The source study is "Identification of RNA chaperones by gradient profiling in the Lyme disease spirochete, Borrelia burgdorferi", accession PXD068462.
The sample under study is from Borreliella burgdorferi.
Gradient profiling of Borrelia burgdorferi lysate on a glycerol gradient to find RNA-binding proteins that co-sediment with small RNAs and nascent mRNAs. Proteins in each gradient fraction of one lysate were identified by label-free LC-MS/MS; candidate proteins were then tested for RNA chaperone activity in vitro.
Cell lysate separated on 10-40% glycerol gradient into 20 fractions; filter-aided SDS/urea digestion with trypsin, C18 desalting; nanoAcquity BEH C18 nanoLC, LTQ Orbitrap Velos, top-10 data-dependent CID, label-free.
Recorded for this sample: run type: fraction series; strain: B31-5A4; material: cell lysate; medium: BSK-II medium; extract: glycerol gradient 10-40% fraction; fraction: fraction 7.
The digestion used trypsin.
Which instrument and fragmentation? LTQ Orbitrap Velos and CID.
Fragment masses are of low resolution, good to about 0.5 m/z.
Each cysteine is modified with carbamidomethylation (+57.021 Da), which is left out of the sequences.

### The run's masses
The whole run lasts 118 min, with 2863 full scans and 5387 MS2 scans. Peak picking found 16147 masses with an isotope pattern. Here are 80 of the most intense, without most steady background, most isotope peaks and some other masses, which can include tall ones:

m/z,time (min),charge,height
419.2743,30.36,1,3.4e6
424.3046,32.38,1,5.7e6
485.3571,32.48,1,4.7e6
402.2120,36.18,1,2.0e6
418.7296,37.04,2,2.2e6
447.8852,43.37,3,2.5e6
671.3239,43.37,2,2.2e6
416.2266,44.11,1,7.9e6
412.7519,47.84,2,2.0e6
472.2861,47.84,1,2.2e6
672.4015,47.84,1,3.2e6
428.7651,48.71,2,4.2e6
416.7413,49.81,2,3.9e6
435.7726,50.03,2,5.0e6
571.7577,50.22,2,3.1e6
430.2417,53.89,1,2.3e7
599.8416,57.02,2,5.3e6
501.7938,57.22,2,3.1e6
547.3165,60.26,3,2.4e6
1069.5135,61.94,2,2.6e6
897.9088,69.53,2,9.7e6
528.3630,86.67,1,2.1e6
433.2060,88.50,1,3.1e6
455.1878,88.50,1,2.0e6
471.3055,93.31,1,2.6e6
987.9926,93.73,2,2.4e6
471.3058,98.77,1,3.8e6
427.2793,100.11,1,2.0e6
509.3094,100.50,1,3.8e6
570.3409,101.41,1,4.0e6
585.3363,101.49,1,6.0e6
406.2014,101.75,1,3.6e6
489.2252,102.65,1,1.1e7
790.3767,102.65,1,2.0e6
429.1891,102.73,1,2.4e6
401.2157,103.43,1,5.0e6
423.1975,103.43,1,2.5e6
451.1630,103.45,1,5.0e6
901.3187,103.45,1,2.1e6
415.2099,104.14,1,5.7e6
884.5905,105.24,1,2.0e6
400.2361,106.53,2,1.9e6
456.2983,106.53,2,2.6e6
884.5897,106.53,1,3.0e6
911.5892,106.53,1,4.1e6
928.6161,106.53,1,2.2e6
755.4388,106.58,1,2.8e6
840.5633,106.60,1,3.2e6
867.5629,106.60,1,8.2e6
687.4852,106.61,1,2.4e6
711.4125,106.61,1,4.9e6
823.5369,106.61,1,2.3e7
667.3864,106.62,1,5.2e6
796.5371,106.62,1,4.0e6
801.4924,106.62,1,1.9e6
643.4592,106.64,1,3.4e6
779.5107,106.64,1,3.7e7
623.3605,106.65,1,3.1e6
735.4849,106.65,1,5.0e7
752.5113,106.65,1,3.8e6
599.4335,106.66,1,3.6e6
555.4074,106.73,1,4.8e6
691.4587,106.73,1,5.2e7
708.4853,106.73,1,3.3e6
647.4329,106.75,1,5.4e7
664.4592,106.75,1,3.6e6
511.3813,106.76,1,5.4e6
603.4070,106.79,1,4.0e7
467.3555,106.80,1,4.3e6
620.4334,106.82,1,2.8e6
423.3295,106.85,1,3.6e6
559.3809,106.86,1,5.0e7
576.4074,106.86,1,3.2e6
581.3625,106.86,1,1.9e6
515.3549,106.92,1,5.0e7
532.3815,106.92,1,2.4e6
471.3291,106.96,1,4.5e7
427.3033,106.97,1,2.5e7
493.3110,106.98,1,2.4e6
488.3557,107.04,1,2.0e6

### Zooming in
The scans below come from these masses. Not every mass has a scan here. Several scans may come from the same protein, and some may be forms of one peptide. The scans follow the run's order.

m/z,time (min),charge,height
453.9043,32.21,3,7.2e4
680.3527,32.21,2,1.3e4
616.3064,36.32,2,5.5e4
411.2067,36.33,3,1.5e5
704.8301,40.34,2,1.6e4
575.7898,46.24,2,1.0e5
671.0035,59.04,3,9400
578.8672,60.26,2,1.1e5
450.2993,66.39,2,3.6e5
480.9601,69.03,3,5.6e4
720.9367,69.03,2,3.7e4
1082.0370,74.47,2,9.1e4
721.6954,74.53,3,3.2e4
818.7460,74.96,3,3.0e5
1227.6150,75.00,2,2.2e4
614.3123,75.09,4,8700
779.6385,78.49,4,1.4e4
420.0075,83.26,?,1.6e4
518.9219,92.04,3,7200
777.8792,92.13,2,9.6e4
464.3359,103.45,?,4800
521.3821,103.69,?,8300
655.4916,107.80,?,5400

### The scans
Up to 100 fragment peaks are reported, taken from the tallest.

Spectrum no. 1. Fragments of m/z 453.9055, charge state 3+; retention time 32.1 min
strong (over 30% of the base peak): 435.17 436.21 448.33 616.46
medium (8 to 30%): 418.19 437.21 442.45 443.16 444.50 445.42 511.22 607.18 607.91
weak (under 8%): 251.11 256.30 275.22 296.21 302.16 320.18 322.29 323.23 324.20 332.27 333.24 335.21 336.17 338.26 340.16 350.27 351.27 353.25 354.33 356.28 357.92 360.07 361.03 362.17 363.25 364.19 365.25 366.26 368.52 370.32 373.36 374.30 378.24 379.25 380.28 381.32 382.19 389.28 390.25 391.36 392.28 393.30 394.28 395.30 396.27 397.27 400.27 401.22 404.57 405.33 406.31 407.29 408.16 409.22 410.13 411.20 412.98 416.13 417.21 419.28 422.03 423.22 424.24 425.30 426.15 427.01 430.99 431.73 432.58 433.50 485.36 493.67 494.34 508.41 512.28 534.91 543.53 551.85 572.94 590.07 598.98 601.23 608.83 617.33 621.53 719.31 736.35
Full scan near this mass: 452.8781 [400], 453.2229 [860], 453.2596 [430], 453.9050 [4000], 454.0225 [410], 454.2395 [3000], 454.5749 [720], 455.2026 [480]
Leading candidate: KSEYNNLHVQK
How sure: 95%
Not ruled out: none
Source protein: Probable M18 family aminopeptidase 1 (apeA, P0C925)
Labelled peaks: 374.30 = y3, 448.33 = p-H2O^3, 511.22 = y4, 512.28 = y4 iso1, 607.18 = b10^2 or y10-H2O^2, 616.46 = y10^2, 736.35 = b6

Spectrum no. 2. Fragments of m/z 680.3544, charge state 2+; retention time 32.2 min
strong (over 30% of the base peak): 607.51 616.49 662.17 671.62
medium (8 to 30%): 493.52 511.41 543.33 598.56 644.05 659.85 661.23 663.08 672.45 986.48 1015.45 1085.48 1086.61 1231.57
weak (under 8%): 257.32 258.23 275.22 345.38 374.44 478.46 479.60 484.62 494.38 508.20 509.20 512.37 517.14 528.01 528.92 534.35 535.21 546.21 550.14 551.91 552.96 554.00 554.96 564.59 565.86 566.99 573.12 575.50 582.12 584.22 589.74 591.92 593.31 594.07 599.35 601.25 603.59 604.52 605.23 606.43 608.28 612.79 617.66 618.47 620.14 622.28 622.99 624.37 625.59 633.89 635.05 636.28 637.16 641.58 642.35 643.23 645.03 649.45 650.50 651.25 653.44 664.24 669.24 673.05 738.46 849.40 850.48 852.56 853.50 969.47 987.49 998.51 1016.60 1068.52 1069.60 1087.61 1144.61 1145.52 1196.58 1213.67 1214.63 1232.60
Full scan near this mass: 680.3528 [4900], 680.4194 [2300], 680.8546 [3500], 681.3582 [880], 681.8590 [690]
Leading candidate: KSEYNNLHVQK
How sure: 99%
Not ruled out: none
Source protein: Probable M18 family aminopeptidase 1 (apeA, P0C925)
Labelled peaks: 275.22 = y2, 508.20 = b4, 511.41 = y4, 512.37 = y4 iso1, 543.33 = b9^2, 605.23 = b5-NH3, 607.51 = b10^2 or y10-H2O^2, 616.49 = y10^2, 622.28 = b5, 624.37 = y5, 671.62 = p-H2O^2, 738.46 = y6, 849.40 = b7, 850.48 = b7 iso1, 969.47 = b8-NH3, 986.48 = b8, 987.49 = b8 iso1, 998.51 = y8-NH3, 1015.45 = y8, 1016.60 = y8 iso1, 1068.52 = b9-NH3, 1069.60 = b9-NH3 iso1, 1085.48 = b9, 1086.61 = b9 iso1, 1144.61 = y9, 1196.58 = b10-NH3, 1231.57 = y10, 1232.60 = y10 iso1

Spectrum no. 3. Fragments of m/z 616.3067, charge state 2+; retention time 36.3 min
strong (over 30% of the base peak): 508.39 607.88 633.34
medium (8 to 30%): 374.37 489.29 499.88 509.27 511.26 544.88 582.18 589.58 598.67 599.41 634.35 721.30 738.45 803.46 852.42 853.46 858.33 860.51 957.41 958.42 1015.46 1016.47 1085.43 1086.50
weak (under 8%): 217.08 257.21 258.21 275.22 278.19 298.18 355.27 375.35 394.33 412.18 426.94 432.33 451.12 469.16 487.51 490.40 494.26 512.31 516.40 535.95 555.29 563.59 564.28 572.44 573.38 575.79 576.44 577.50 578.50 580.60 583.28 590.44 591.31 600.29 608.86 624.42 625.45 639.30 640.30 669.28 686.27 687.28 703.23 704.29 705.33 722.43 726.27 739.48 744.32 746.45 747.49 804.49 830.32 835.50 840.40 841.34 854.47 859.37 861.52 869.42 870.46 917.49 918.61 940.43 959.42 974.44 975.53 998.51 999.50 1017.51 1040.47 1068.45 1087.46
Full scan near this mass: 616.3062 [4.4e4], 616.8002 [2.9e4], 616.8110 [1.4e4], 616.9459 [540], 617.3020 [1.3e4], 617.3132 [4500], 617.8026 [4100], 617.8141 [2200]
Against scan 2, this peptide measures about 128.10 Da lighter. The peaks in common include that scan's y2, y4, y5, y6 and y8. Moved by the same mass: that scan's b7 to 721.30 (b6 here), b8 to 858.33 (b7 here), b9 to 957.41 (b8 here).
Leading candidate: SEYNNLHVQK
How sure: 99%
Not ruled out: none
Source protein: Probable M18 family aminopeptidase 1 (apeA, P0C925)
Labelled peaks: 217.08 = b2, 257.21 = y2-H2O, 275.22 = y2, 374.37 = y3, 375.35 = y3 iso1, 508.39 = y8^2, 511.26 = y4, 512.31 = y4 iso1, 624.42 = y5, 625.45 = y5 iso1, 703.23 = b6-H2O, 704.29 = b6-NH3, 705.33 = b6-NH3 iso1, 721.30 = b6, 722.43 = b6 iso1, 738.45 = y6, 739.48 = y6 iso1, 835.50 = y7-NH3, 841.34 = b7-NH3, 852.42 = y7, 853.46 = y7 iso1, 858.33 = b7, 859.37 = b7 iso1, 940.43 = b8-NH3, 957.41 = b8, 958.42 = b8 iso1, 998.51 = y8-NH3, 999.50 = y8-NH3 iso1, 1015.46 = y8, 1016.47 = y8 iso1, 1085.43 = b9, 1086.50 = b9 iso1

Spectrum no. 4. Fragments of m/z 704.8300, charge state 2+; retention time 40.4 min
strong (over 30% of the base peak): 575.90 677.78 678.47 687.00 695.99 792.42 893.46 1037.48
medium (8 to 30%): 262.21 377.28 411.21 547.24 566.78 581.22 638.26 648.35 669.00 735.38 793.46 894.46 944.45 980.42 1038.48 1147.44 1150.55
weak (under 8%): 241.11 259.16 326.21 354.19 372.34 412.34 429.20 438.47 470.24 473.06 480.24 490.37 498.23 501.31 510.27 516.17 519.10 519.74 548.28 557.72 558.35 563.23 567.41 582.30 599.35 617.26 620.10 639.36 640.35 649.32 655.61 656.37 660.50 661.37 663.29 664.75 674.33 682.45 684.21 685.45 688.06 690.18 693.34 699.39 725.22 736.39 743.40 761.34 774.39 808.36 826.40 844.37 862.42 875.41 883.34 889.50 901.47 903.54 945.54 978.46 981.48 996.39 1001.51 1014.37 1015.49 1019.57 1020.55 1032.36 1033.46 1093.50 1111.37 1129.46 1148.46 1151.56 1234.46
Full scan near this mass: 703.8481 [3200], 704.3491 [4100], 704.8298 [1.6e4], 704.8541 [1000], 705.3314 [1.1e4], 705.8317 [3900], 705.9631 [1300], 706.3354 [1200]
Leading candidate: EEIGSTGSTGLDSR
How sure: 99%
Not ruled out: none
Source protein: Probable M18 family aminopeptidase 1 (apeA, P0C925)
Labelled peaks: 241.11 = b2-H2O, 259.16 = b2, 262.21 = y2, 354.19 = b3-H2O, 372.34 = b3, 377.28 = y3, 411.21 = b4-H2O, 412.34 = b4-H2O iso1, 429.20 = b4, 490.37 = y4, 498.23 = b5-H2O, 516.17 = b5, 547.24 = y5, 548.28 = y5 iso1, 566.78 = y12-H2O^2, 575.90 = y12^2, 599.35 = b6-H2O, 617.26 = b6, 648.35 = y6, 649.32 = y6 iso1, 656.37 = b7-H2O, 674.33 = b7, 695.99 = p-H2O^2, 735.38 = y7, 736.39 = y7 iso1, 743.40 = b8-H2O, 761.34 = b8, 774.39 = y8-H2O, 792.42 = y8, 793.46 = y8 iso1, 844.37 = b9-H2O, 862.42 = b9, 875.41 = y9-H2O, 893.46 = y9, 894.46 = y9 iso1, 980.42 = y10, 981.48 = y10 iso1, 1019.57 = y11-H2O, 1037.48 = y11, 1038.48 = y11 iso1, 1147.44 = b12, 1148.46 = b12 iso1, 1150.55 = y12, 1151.56 = y12 iso1

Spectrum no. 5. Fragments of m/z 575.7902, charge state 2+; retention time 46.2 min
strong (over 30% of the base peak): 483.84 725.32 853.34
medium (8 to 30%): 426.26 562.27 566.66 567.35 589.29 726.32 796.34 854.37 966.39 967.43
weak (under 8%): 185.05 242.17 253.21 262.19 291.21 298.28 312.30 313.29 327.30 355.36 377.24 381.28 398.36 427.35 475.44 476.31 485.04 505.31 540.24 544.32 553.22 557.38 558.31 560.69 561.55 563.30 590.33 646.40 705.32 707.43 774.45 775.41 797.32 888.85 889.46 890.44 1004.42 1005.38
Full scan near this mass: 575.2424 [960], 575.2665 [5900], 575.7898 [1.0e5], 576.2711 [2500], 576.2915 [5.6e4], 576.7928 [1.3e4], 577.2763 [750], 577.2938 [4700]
Leading candidate: ALIGAYGQDDK
How sure: 99%
Not ruled out: none
Source protein: Probable M18 family aminopeptidase 1 (apeA, P0C925)
Labelled peaks: 185.05 = b2, 262.19 = y2, 298.28 = b3, 355.36 = b4, 377.24 = y3, 398.36 = a5, 426.26 = b5, 427.35 = b5 iso1, 483.84 = y9^2, 505.31 = y4, 540.24 = y10^2, 544.32 = y5-H2O, 562.27 = y5, 563.30 = y5 iso1, 566.66 = p-H2O^2, 589.29 = b6, 590.33 = b6 iso1, 646.40 = b7, 725.32 = y6, 726.32 = y6 iso1, 774.45 = b8, 775.41 = b8 iso1, 796.34 = y7, 797.32 = y7 iso1, 853.34 = y8, 854.37 = y8 iso1, 889.46 = b9, 890.44 = b9 iso1, 966.39 = y9, 967.43 = y9 iso1, 1004.42 = b10, 1005.38 = b10 iso1

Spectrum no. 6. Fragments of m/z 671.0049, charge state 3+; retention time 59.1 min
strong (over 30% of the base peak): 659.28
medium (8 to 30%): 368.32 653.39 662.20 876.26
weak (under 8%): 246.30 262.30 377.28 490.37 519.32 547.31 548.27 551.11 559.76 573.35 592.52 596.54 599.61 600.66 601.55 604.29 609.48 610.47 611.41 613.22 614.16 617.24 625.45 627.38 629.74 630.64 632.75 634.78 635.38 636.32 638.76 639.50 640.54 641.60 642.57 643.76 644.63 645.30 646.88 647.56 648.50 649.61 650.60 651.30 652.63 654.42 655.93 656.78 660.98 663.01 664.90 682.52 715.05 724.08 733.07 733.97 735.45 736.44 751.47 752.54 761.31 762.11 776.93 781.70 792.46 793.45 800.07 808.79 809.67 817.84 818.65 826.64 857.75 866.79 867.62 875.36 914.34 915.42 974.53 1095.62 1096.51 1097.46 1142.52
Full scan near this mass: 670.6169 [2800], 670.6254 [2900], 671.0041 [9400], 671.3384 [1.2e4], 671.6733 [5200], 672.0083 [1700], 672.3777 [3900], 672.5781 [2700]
Against scan 4, this peptide measures about 602.35 Da heavier. The peaks in common include scan 4's y5, y6, y7 and y8.
Leading candidate: FLVDKEEIGSTGSTGLDSR
How sure: 99%
Not ruled out: none
Source protein: Probable M18 family aminopeptidase 1 (apeA, P0C925)
Labelled peaks: 368.32 = y7^2, 547.31 = y5, 548.27 = y5 iso1, 610.47 = b11^2, 648.50 = y6, 733.07 = b14^2, 735.45 = y7, 736.44 = y7 iso1, 792.46 = y8, 793.45 = y8 iso1, 876.26 = y17^2

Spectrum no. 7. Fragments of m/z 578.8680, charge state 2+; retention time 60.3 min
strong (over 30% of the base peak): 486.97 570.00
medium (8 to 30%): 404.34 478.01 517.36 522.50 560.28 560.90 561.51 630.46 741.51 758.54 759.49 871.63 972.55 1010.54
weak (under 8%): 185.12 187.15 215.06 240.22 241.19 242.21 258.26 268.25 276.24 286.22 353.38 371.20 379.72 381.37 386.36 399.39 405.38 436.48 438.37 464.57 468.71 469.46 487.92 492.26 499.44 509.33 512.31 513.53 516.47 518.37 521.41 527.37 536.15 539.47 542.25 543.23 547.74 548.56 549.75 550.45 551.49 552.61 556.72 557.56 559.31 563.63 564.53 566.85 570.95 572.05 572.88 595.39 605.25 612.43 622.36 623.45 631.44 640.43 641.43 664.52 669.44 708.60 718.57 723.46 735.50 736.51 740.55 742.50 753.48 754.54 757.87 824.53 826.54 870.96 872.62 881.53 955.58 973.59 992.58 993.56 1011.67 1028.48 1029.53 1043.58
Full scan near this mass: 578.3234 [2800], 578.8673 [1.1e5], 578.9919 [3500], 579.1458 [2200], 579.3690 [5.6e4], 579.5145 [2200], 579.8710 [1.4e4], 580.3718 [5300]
Leading candidate: LATLQLIKEK
How sure: 99%
Not ruled out: none
Source protein: Probable M18 family aminopeptidase 1 (apeA, P0C925)
Labelled peaks: 268.25 = b3-H2O, 276.24 = y2, 286.22 = b3, 381.37 = b4-H2O, 386.36 = y3-H2O, 404.34 = y3, 405.38 = y3 iso1, 478.01 = y8-H2O^2, 486.97 = y8^2, 509.33 = b5-H2O, 517.36 = y4, 518.37 = y4 iso1, 522.50 = y9^2, 527.37 = b5, 570.00 = p-H2O^2, 622.36 = b6-H2O, 630.46 = y5, 631.44 = y5 iso1, 640.43 = b6, 641.43 = b6 iso1, 735.50 = b7-H2O, 740.55 = y6-H2O, 741.51 = y6-NH3, 742.50 = y6-NH3 iso1, 753.48 = b7, 754.54 = b7 iso1, 758.54 = y6, 759.49 = y6 iso1, 871.63 = y7, 872.62 = y7 iso1, 972.55 = y8, 973.59 = y8 iso1, 992.58 = b9-H2O, 1010.54 = b9, 1011.67 = b9 iso1

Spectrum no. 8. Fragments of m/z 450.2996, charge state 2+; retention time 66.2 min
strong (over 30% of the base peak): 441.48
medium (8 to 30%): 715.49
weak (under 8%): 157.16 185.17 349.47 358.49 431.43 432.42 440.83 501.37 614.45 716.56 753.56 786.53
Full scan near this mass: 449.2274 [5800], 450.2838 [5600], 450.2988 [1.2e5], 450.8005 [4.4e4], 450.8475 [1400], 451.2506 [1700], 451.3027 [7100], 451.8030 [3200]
Against scan 7, the neutral mass is about 257.14 Da lighter. Shared peaks include that scan's b7. Moved by the same mass: scan 7's y6 to 501.37 (y4 here), y7 to 614.45 (y5 here), y8 to 715.49 (y6 here).
Leading candidate: LATLQLIK
How sure: 99%
Not ruled out: none
Source protein: Probable M18 family aminopeptidase 1 (apeA, P0C925)
Labelled peaks: 157.16 = a2, 185.17 = b2, 349.47 = y6-H2O^2, 441.48 = p-H2O^2, 501.37 = y4, 614.45 = y5, 715.49 = y6, 716.56 = y6 iso1, 753.56 = b7, 786.53 = y7

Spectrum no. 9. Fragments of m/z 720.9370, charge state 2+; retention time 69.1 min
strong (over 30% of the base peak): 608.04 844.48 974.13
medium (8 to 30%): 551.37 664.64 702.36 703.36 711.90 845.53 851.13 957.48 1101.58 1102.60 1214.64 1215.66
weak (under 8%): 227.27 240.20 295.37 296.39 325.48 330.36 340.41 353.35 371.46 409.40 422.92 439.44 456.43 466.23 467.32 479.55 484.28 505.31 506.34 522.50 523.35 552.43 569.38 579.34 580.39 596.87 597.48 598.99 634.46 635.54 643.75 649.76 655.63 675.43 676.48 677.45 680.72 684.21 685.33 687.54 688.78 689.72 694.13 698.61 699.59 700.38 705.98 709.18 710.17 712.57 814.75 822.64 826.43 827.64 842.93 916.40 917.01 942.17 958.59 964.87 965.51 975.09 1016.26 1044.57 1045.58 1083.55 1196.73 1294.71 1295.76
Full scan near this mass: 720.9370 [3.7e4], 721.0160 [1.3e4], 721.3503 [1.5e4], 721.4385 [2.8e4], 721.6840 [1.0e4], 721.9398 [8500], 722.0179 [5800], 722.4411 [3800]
Leading candidate: ILIGSLPIETKEK
How sure: 99%
Not ruled out: none
Source protein: Probable M18 family aminopeptidase 1 (apeA, P0C925)
Labelled peaks: 227.27 = b2, 466.23 = b5-H2O, 467.32 = b5-H2O iso1, 484.28 = b5, 505.31 = y4, 551.37 = y10^2, 569.38 = a6, 579.34 = b6-H2O, 580.39 = b6-H2O iso1, 597.48 = b6, 608.04 = y11^2, 634.46 = y5, 635.54 = y5 iso1, 664.64 = y12^2, 711.90 = p-H2O^2, 826.43 = y7-H2O, 844.48 = y7, 845.53 = y7 iso1, 957.48 = y8, 958.59 = y8 iso1, 1044.57 = y9, 1045.58 = y9 iso1, 1101.58 = y10, 1102.60 = y10 iso1, 1214.64 = y11, 1215.66 = y11 iso1, 1294.71 = b12, 1295.76 = b12 iso1

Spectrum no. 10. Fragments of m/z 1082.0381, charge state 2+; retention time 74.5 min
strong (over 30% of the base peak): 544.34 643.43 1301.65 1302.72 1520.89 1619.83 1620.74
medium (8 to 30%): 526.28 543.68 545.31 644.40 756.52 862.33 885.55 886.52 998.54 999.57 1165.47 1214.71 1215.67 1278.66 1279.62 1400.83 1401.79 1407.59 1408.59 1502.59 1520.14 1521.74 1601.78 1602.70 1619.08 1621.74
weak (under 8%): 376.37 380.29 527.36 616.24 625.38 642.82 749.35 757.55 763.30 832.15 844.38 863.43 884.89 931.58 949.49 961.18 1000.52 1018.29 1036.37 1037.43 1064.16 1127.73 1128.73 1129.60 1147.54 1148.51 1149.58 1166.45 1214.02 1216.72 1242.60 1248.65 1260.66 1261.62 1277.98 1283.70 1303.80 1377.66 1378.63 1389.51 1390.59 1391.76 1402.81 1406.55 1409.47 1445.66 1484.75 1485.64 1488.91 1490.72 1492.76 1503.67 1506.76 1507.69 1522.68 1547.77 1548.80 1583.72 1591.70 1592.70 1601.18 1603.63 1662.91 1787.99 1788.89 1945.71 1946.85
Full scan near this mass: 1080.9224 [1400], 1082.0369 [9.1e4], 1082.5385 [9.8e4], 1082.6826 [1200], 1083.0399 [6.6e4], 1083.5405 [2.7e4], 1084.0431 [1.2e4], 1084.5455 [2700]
Leading candidate: IEEEDFVSSEIEIVPAGTAK
How sure: 99%
Not ruled out: none
Source protein: Probable M18 family aminopeptidase 1 (apeA, P0C925)
Labelled peaks: 376.37 = y4, 526.28 = y6-H2O, 544.34 = y6, 545.31 = y6 iso1, 616.24 = b5, 625.38 = y7-H2O, 643.43 = y7, 644.40 = y7 iso1, 756.52 = y8, 757.55 = y8 iso1, 763.30 = b6, 832.15 = y16^2, 844.38 = b7-H2O, 862.33 = b7, 863.43 = b7 iso1, 885.55 = y9, 886.52 = y9 iso1, 931.58 = b8-H2O, 949.49 = b8, 961.18 = y18^2, 998.54 = y10, 999.57 = y10 iso1, 1036.37 = b9, 1037.43 = b9 iso1, 1127.73 = y11, 1128.73 = y11 iso1, 1147.54 = b10-H2O, 1148.51 = b10-H2O iso1, 1165.47 = b10, 1166.45 = b10 iso1, 1214.71 = y12, 1215.67 = y12 iso1, 1260.66 = b11-H2O, 1261.62 = b11-H2O iso1, 1278.66 = b11, 1279.62 = b11 iso1, 1283.70 = y13-H2O, 1301.65 = y13, 1302.72 = y13 iso1, 1400.83 = y14, 1401.79 = y14 iso1, 1407.59 = b12, 1408.59 = b12 iso1, 1492.76 = a13, 1502.59 = b13-H2O, 1503.67 = b13-H2O iso1, 1520.89 = b13, 1521.74 = b13 iso1, 1601.78 = b14-H2O, 1602.70 = b14-H2O iso1, 1619.83 = b14, 1620.74 = b14 iso1, 1662.91 = y16, 1787.99 = b16, 1788.89 = b16 iso1

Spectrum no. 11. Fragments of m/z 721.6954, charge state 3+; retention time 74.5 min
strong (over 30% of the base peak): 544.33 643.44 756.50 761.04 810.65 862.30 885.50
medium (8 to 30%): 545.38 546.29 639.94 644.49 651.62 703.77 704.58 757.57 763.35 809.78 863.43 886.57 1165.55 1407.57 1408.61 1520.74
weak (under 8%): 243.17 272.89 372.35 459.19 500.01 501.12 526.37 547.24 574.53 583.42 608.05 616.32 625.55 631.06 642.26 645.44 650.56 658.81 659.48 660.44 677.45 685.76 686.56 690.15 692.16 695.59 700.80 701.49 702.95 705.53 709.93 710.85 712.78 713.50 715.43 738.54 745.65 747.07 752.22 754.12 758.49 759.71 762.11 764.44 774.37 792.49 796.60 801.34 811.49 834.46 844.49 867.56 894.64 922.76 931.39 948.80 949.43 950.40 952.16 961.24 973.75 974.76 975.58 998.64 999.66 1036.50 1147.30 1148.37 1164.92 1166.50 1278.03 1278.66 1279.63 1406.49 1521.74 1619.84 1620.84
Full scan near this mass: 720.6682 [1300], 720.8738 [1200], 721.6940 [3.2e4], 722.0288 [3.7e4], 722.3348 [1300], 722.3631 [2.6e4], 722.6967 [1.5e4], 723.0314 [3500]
Same neutral mass as scan 10, at another charge and at about the same time. Shared peaks include scan 10's b13, b14, y6, y7, y8, y9, y10 and y18^2.
Leading candidate: IEEEDFVSSEIEIVPAGTAK
How sure: 99%
Not ruled out: none
Source protein: Probable M18 family aminopeptidase 1 (apeA, P0C925)
Labelled peaks: 243.17 = b2, 500.01 = y10^2, 526.37 = y6-H2O, 544.33 = y6, 545.38 = y6 iso1, 583.42 = b10^2, 608.05 = y12^2, 616.32 = b5, 639.94 = b11^2, 643.44 = y7, 644.49 = y7 iso1, 651.62 = y13^2, 704.58 = b12^2, 756.50 = y8, 757.57 = y8 iso1, 761.04 = b13^2, 763.35 = b6, 764.44 = b6 iso1, 810.65 = b14^2, 844.49 = b7-H2O, 862.30 = b7, 863.43 = b7 iso1, 885.50 = y9, 886.57 = y9 iso1, 949.43 = b8, 950.40 = b8 iso1, 961.24 = y18^2, 973.75 = b18^2, 998.64 = y10, 999.66 = y10 iso1, 1036.50 = b9, 1165.55 = b10, 1166.50 = b10 iso1, 1278.66 = b11, 1279.63 = b11 iso1, 1407.57 = b12, 1408.61 = b12 iso1, 1520.74 = b13, 1521.74 = b13 iso1, 1619.84 = b14, 1620.84 = b14 iso1

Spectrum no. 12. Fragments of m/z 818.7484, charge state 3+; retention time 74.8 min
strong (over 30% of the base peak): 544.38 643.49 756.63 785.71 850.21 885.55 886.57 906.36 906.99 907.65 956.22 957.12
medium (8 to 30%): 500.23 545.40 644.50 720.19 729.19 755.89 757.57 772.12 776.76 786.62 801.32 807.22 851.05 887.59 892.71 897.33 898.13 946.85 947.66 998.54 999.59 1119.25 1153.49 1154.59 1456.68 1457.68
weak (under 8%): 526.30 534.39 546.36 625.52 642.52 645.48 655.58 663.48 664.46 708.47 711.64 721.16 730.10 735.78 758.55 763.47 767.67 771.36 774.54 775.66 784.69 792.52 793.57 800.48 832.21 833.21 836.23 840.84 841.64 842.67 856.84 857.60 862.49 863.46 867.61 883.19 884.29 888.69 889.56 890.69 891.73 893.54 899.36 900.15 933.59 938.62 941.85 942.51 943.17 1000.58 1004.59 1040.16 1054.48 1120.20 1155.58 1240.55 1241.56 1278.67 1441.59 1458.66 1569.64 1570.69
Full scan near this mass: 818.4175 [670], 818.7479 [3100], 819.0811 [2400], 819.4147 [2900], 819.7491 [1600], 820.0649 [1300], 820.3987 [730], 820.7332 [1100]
Compared with scan 11, this peptide measures about 291.16 Da heavier. The peaks in common include scan 11's y6, y7, y8, y9, y10 and y10^2. Moved by the same mass: scan 11's b2 to 534.39 (b4 here), b5 to 907.65 (b7 here), b6 to 1054.48 (b8 here), b7 to 1153.49 (b9 here), b8 to 1240.55 (b10 here).
Leading candidate: YKIEEEDFVSSEIEIVPAGTAK
How sure: 99%
Not ruled out: none
Source protein: Probable M18 family aminopeptidase 1 (apeA, P0C925)
Labelled peaks: 500.23 = y10^2, 526.30 = y6-H2O, 534.39 = b4, 544.38 = y6, 545.40 = y6 iso1, 643.49 = y7, 644.50 = y7 iso1, 663.48 = b5, 729.19 = b12^2, 756.63 = y8, 757.57 = y8 iso1, 785.71 = b13^2, 792.52 = b6, 832.21 = y16^2, 850.21 = b14^2, 867.61 = y9-H2O, 885.55 = y9, 886.57 = y9 iso1, 906.36 = b15^2, 907.65 = b7, 956.22 = b16^2, 998.54 = y10, 999.59 = y10 iso1, 1004.59 = b17^2, 1040.16 = b18^2, 1054.48 = b8, 1119.25 = b20^2, 1153.49 = b9, 1240.55 = b10, 1241.56 = b10 iso1, 1456.68 = b12, 1457.68 = b12 iso1, 1569.64 = b13, 1570.69 = b13 iso1

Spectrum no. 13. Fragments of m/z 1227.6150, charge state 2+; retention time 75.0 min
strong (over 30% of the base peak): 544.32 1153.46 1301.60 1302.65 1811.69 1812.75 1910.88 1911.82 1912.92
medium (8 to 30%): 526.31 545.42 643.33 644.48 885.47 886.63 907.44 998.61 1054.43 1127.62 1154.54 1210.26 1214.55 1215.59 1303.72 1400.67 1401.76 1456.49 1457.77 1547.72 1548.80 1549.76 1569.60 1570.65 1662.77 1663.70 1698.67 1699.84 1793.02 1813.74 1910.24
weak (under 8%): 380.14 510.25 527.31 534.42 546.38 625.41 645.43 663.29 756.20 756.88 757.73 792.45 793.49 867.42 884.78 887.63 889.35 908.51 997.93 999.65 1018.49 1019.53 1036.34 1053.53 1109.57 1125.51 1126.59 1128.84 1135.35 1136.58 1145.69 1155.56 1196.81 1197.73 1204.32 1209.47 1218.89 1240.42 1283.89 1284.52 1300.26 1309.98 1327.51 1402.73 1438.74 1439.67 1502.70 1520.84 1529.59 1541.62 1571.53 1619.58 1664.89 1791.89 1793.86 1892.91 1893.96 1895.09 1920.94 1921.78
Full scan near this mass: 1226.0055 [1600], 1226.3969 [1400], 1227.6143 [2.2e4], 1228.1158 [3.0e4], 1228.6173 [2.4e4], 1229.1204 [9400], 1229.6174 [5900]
The same neutral mass as scan 12, in a different charge state and at about the same time. The peaks in common include scan 12's b9, b10, b12, b13, y6, y7, y9 and y10.
Leading candidate: YKIEEEDFVSSEIEIVPAGTAK
How sure: 99%
Not ruled out: none
Source protein: Probable M18 family aminopeptidase 1 (apeA, P0C925)
Labelled peaks: 526.31 = y6-H2O, 527.31 = y6-H2O iso1, 544.32 = y6, 545.42 = y6 iso1, 643.33 = y7, 644.48 = y7 iso1, 663.29 = b5, 867.42 = y9-H2O, 885.47 = y9, 886.63 = y9 iso1, 889.35 = b7-H2O, 907.44 = b7, 908.51 = b7 iso1, 998.61 = y10, 999.65 = y10 iso1, 1036.34 = b8-H2O, 1054.43 = b8, 1109.57 = y11-H2O, 1125.51 = a9, 1127.62 = y11, 1135.35 = b9-H2O, 1153.46 = b9, 1154.54 = b9 iso1, 1214.55 = y12, 1215.59 = y12 iso1, 1240.42 = b10, 1284.52 = y13-NH3, 1301.60 = y13, 1302.65 = y13 iso1, 1327.51 = b11, 1400.67 = y14, 1401.76 = y14 iso1, 1456.49 = b12, 1541.62 = a13, 1547.72 = y15, 1548.80 = y15 iso1, 1569.60 = b13, 1570.65 = b13 iso1, 1662.77 = y16, 1663.70 = y16 iso1, 1698.67 = b14, 1699.84 = b14 iso1, 1791.89 = y17, 1793.02 = y17 iso1, 1811.69 = b15, 1812.75 = b15 iso1, 1892.91 = b16-H2O, 1910.88 = b16, 1911.82 = b16 iso1, 1920.94 = y18

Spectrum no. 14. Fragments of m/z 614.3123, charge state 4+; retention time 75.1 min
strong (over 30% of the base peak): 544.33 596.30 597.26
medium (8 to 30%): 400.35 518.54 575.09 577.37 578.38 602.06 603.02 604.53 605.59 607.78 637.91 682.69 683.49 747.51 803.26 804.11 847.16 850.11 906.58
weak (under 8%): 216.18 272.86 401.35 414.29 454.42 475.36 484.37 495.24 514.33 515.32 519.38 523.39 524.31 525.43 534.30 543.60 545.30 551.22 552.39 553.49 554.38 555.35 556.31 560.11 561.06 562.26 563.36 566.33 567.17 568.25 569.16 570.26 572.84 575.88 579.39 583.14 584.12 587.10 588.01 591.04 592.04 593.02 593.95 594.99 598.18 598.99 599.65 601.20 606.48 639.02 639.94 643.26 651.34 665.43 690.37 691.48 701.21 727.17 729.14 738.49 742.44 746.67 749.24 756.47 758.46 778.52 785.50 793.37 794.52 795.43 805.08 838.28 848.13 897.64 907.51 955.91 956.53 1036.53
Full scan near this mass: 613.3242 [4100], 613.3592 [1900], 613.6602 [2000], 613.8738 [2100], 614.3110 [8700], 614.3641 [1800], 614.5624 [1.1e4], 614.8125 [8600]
The same neutral mass as scan 12, at another charge and at about the same time. Recurring here: that scan's b4, b14^2, b15^2, y6 and y8.
Leading candidate: YKIEEEDFVSSEIEIVPAGTAK
How sure: 90%
Not ruled out: none
Source protein: Probable M18 family aminopeptidase 1 (apeA, P0C925)
Labelled peaks: 534.30 = b4, 544.33 = y6, 545.30 = y6 iso1, 577.37 = b9^2, 607.78 = y12^2, 756.47 = y8, 850.11 = b14^2, 906.58 = b15^2

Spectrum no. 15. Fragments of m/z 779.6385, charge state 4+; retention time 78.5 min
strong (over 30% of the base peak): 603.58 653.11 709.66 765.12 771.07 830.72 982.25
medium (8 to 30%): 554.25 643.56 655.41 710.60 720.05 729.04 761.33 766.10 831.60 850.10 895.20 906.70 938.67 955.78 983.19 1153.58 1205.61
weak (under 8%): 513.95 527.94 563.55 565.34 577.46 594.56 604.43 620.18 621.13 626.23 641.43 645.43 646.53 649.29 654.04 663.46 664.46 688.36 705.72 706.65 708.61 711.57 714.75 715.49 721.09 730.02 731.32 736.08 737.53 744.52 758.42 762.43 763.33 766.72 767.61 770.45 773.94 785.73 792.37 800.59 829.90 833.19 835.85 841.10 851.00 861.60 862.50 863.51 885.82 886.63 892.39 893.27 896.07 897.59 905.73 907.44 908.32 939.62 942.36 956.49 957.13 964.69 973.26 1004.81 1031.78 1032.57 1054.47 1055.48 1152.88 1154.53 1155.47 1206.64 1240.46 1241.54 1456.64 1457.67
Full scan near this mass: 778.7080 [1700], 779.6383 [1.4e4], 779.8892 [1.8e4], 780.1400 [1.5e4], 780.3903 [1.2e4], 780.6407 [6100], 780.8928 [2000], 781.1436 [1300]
Compared with scan 12, this peptide measures about 661.30 Da heavier. Shared peaks include that scan's b8, b9, b10, b12, b12^2, b14^2, b15^2 and b16^2. Shifted by that mass, divided by the ion's charge: scan 12's y6 to 1205.61 (y12 here), y10^2 to 830.72 (y16^2 here).
Leading candidate: YKIEEEDFVSSEIEIVPAGTAKDVGFDK
How sure: 99%
Not ruled out: none
Source protein: Probable M18 family aminopeptidase 1 (apeA, P0C925)
Labelled peaks: 554.25 = y16^3, 565.34 = y5, 603.58 = y12^2, 653.11 = y13^2, 655.41 = y19^3 or b11-H2O^2, 709.66 = y14^2, 720.05 = b12-H2O^2, 729.04 = b12^2, 765.12 = y15-H2O^2, 773.94 = y15^2, 792.37 = b6, 830.72 = y16^2, 850.10 = b14^2, 895.20 = y17^2, 906.70 = b15^2, 907.44 = b7, 908.32 = b7 iso1, 938.67 = y18^2, 955.78 = b16^2, 982.25 = y19^2, 1054.47 = b8, 1055.48 = b8 iso1, 1153.58 = b9, 1205.61 = y12, 1206.64 = y12 iso1, 1240.46 = b10, 1241.54 = b10 iso1, 1456.64 = b12, 1457.67 = b12 iso1

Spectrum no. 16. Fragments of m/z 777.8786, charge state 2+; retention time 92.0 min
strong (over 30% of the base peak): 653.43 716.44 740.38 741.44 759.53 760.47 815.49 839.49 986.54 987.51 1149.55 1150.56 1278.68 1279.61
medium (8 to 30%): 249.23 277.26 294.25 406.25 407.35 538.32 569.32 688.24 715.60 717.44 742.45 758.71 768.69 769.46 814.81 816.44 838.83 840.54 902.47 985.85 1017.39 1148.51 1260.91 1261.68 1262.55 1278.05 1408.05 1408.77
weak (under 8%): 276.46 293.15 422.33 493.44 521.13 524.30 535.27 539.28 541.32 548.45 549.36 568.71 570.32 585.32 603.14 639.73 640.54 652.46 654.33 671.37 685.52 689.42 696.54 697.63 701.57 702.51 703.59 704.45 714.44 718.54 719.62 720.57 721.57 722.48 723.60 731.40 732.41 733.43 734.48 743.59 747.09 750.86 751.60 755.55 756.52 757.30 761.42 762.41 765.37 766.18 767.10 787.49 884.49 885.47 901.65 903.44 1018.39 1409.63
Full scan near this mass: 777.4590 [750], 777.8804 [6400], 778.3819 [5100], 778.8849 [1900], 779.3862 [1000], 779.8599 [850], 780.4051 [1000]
Leading candidate: YLEYFVSDMIFK
How sure: 99%
Not ruled out: none
Source protein: Probable M18 family aminopeptidase 1 (apeA, P0C925)
Labelled peaks: 249.23 = a2, 277.26 = b2, 294.25 = y2, 406.25 = b3, 407.35 = y3, 538.32 = y4, 539.28 = y4 iso1, 541.32 = a4, 569.32 = b4, 570.32 = b4 iso1, 653.43 = y5, 654.33 = y5 iso1, 716.44 = b5, 717.44 = b5 iso1, 722.48 = y6-H2O, 740.38 = y6, 741.44 = y6 iso1, 768.69 = p-H2O^2, 787.49 = a6, 815.49 = b6, 816.44 = b6 iso1, 839.49 = y7, 840.54 = y7 iso1, 884.49 = b7-H2O, 885.47 = b7-H2O iso1, 902.47 = b7, 903.44 = b7 iso1, 986.54 = y8, 987.51 = y8 iso1, 1017.39 = b8, 1018.39 = b8 iso1, 1148.51 = b9, 1149.55 = y9, 1150.56 = y9 iso1, 1261.68 = b10, 1262.55 = b10 iso1, 1278.68 = y10, 1279.61 = y10 iso1, 1408.77 = b11, 1409.63 = b11 iso1

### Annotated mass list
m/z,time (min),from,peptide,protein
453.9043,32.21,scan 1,KSEYNNLHVQK,apeA
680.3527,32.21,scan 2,KSEYNNLHVQK,apeA
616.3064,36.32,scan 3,SEYNNLHVQK,apeA
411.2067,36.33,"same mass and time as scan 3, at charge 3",SEYNNLHVQK,apeA
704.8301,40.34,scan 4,EEIGSTGSTGLDSR,apeA
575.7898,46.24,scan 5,ALIGAYGQDDK,apeA
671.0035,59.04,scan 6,FLVDKEEIGSTGSTGLDSR,apeA
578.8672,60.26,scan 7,LATLQLIKEK,apeA
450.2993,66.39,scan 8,LATLQLIK,apeA
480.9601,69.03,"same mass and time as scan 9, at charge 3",ILIGSLPIETKEK,apeA
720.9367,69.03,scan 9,ILIGSLPIETKEK,apeA
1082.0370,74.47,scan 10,IEEEDFVSSEIEIVPAGTAK,apeA
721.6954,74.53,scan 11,IEEEDFVSSEIEIVPAGTAK,apeA
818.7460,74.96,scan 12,YKIEEEDFVSSEIEIVPAGTAK,apeA
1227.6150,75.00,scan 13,YKIEEEDFVSSEIEIVPAGTAK,apeA
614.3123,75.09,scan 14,YKIEEEDFVSSEIEIVPAGTAK,apeA
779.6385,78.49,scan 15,YKIEEEDFVSSEIEIVPAGTAKDVGFDK,apeA
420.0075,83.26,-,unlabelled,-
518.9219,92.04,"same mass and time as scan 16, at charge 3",YLEYFVSDMIFK,apeA
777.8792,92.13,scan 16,YLEYFVSDMIFK,apeA
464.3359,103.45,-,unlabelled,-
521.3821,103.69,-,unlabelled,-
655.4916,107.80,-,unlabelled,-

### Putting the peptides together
- Scans 1, 2, 3, 4, 5, 6, 7, 8, 9, 10, 11, 12, 13, 14, 15 and 16: 12 peptides of Probable M18 family aminopeptidase 1 (apeA, P0C925). These scans cover residues 192-204, 209-257, 281-311 and 314-324 of its 458 residues.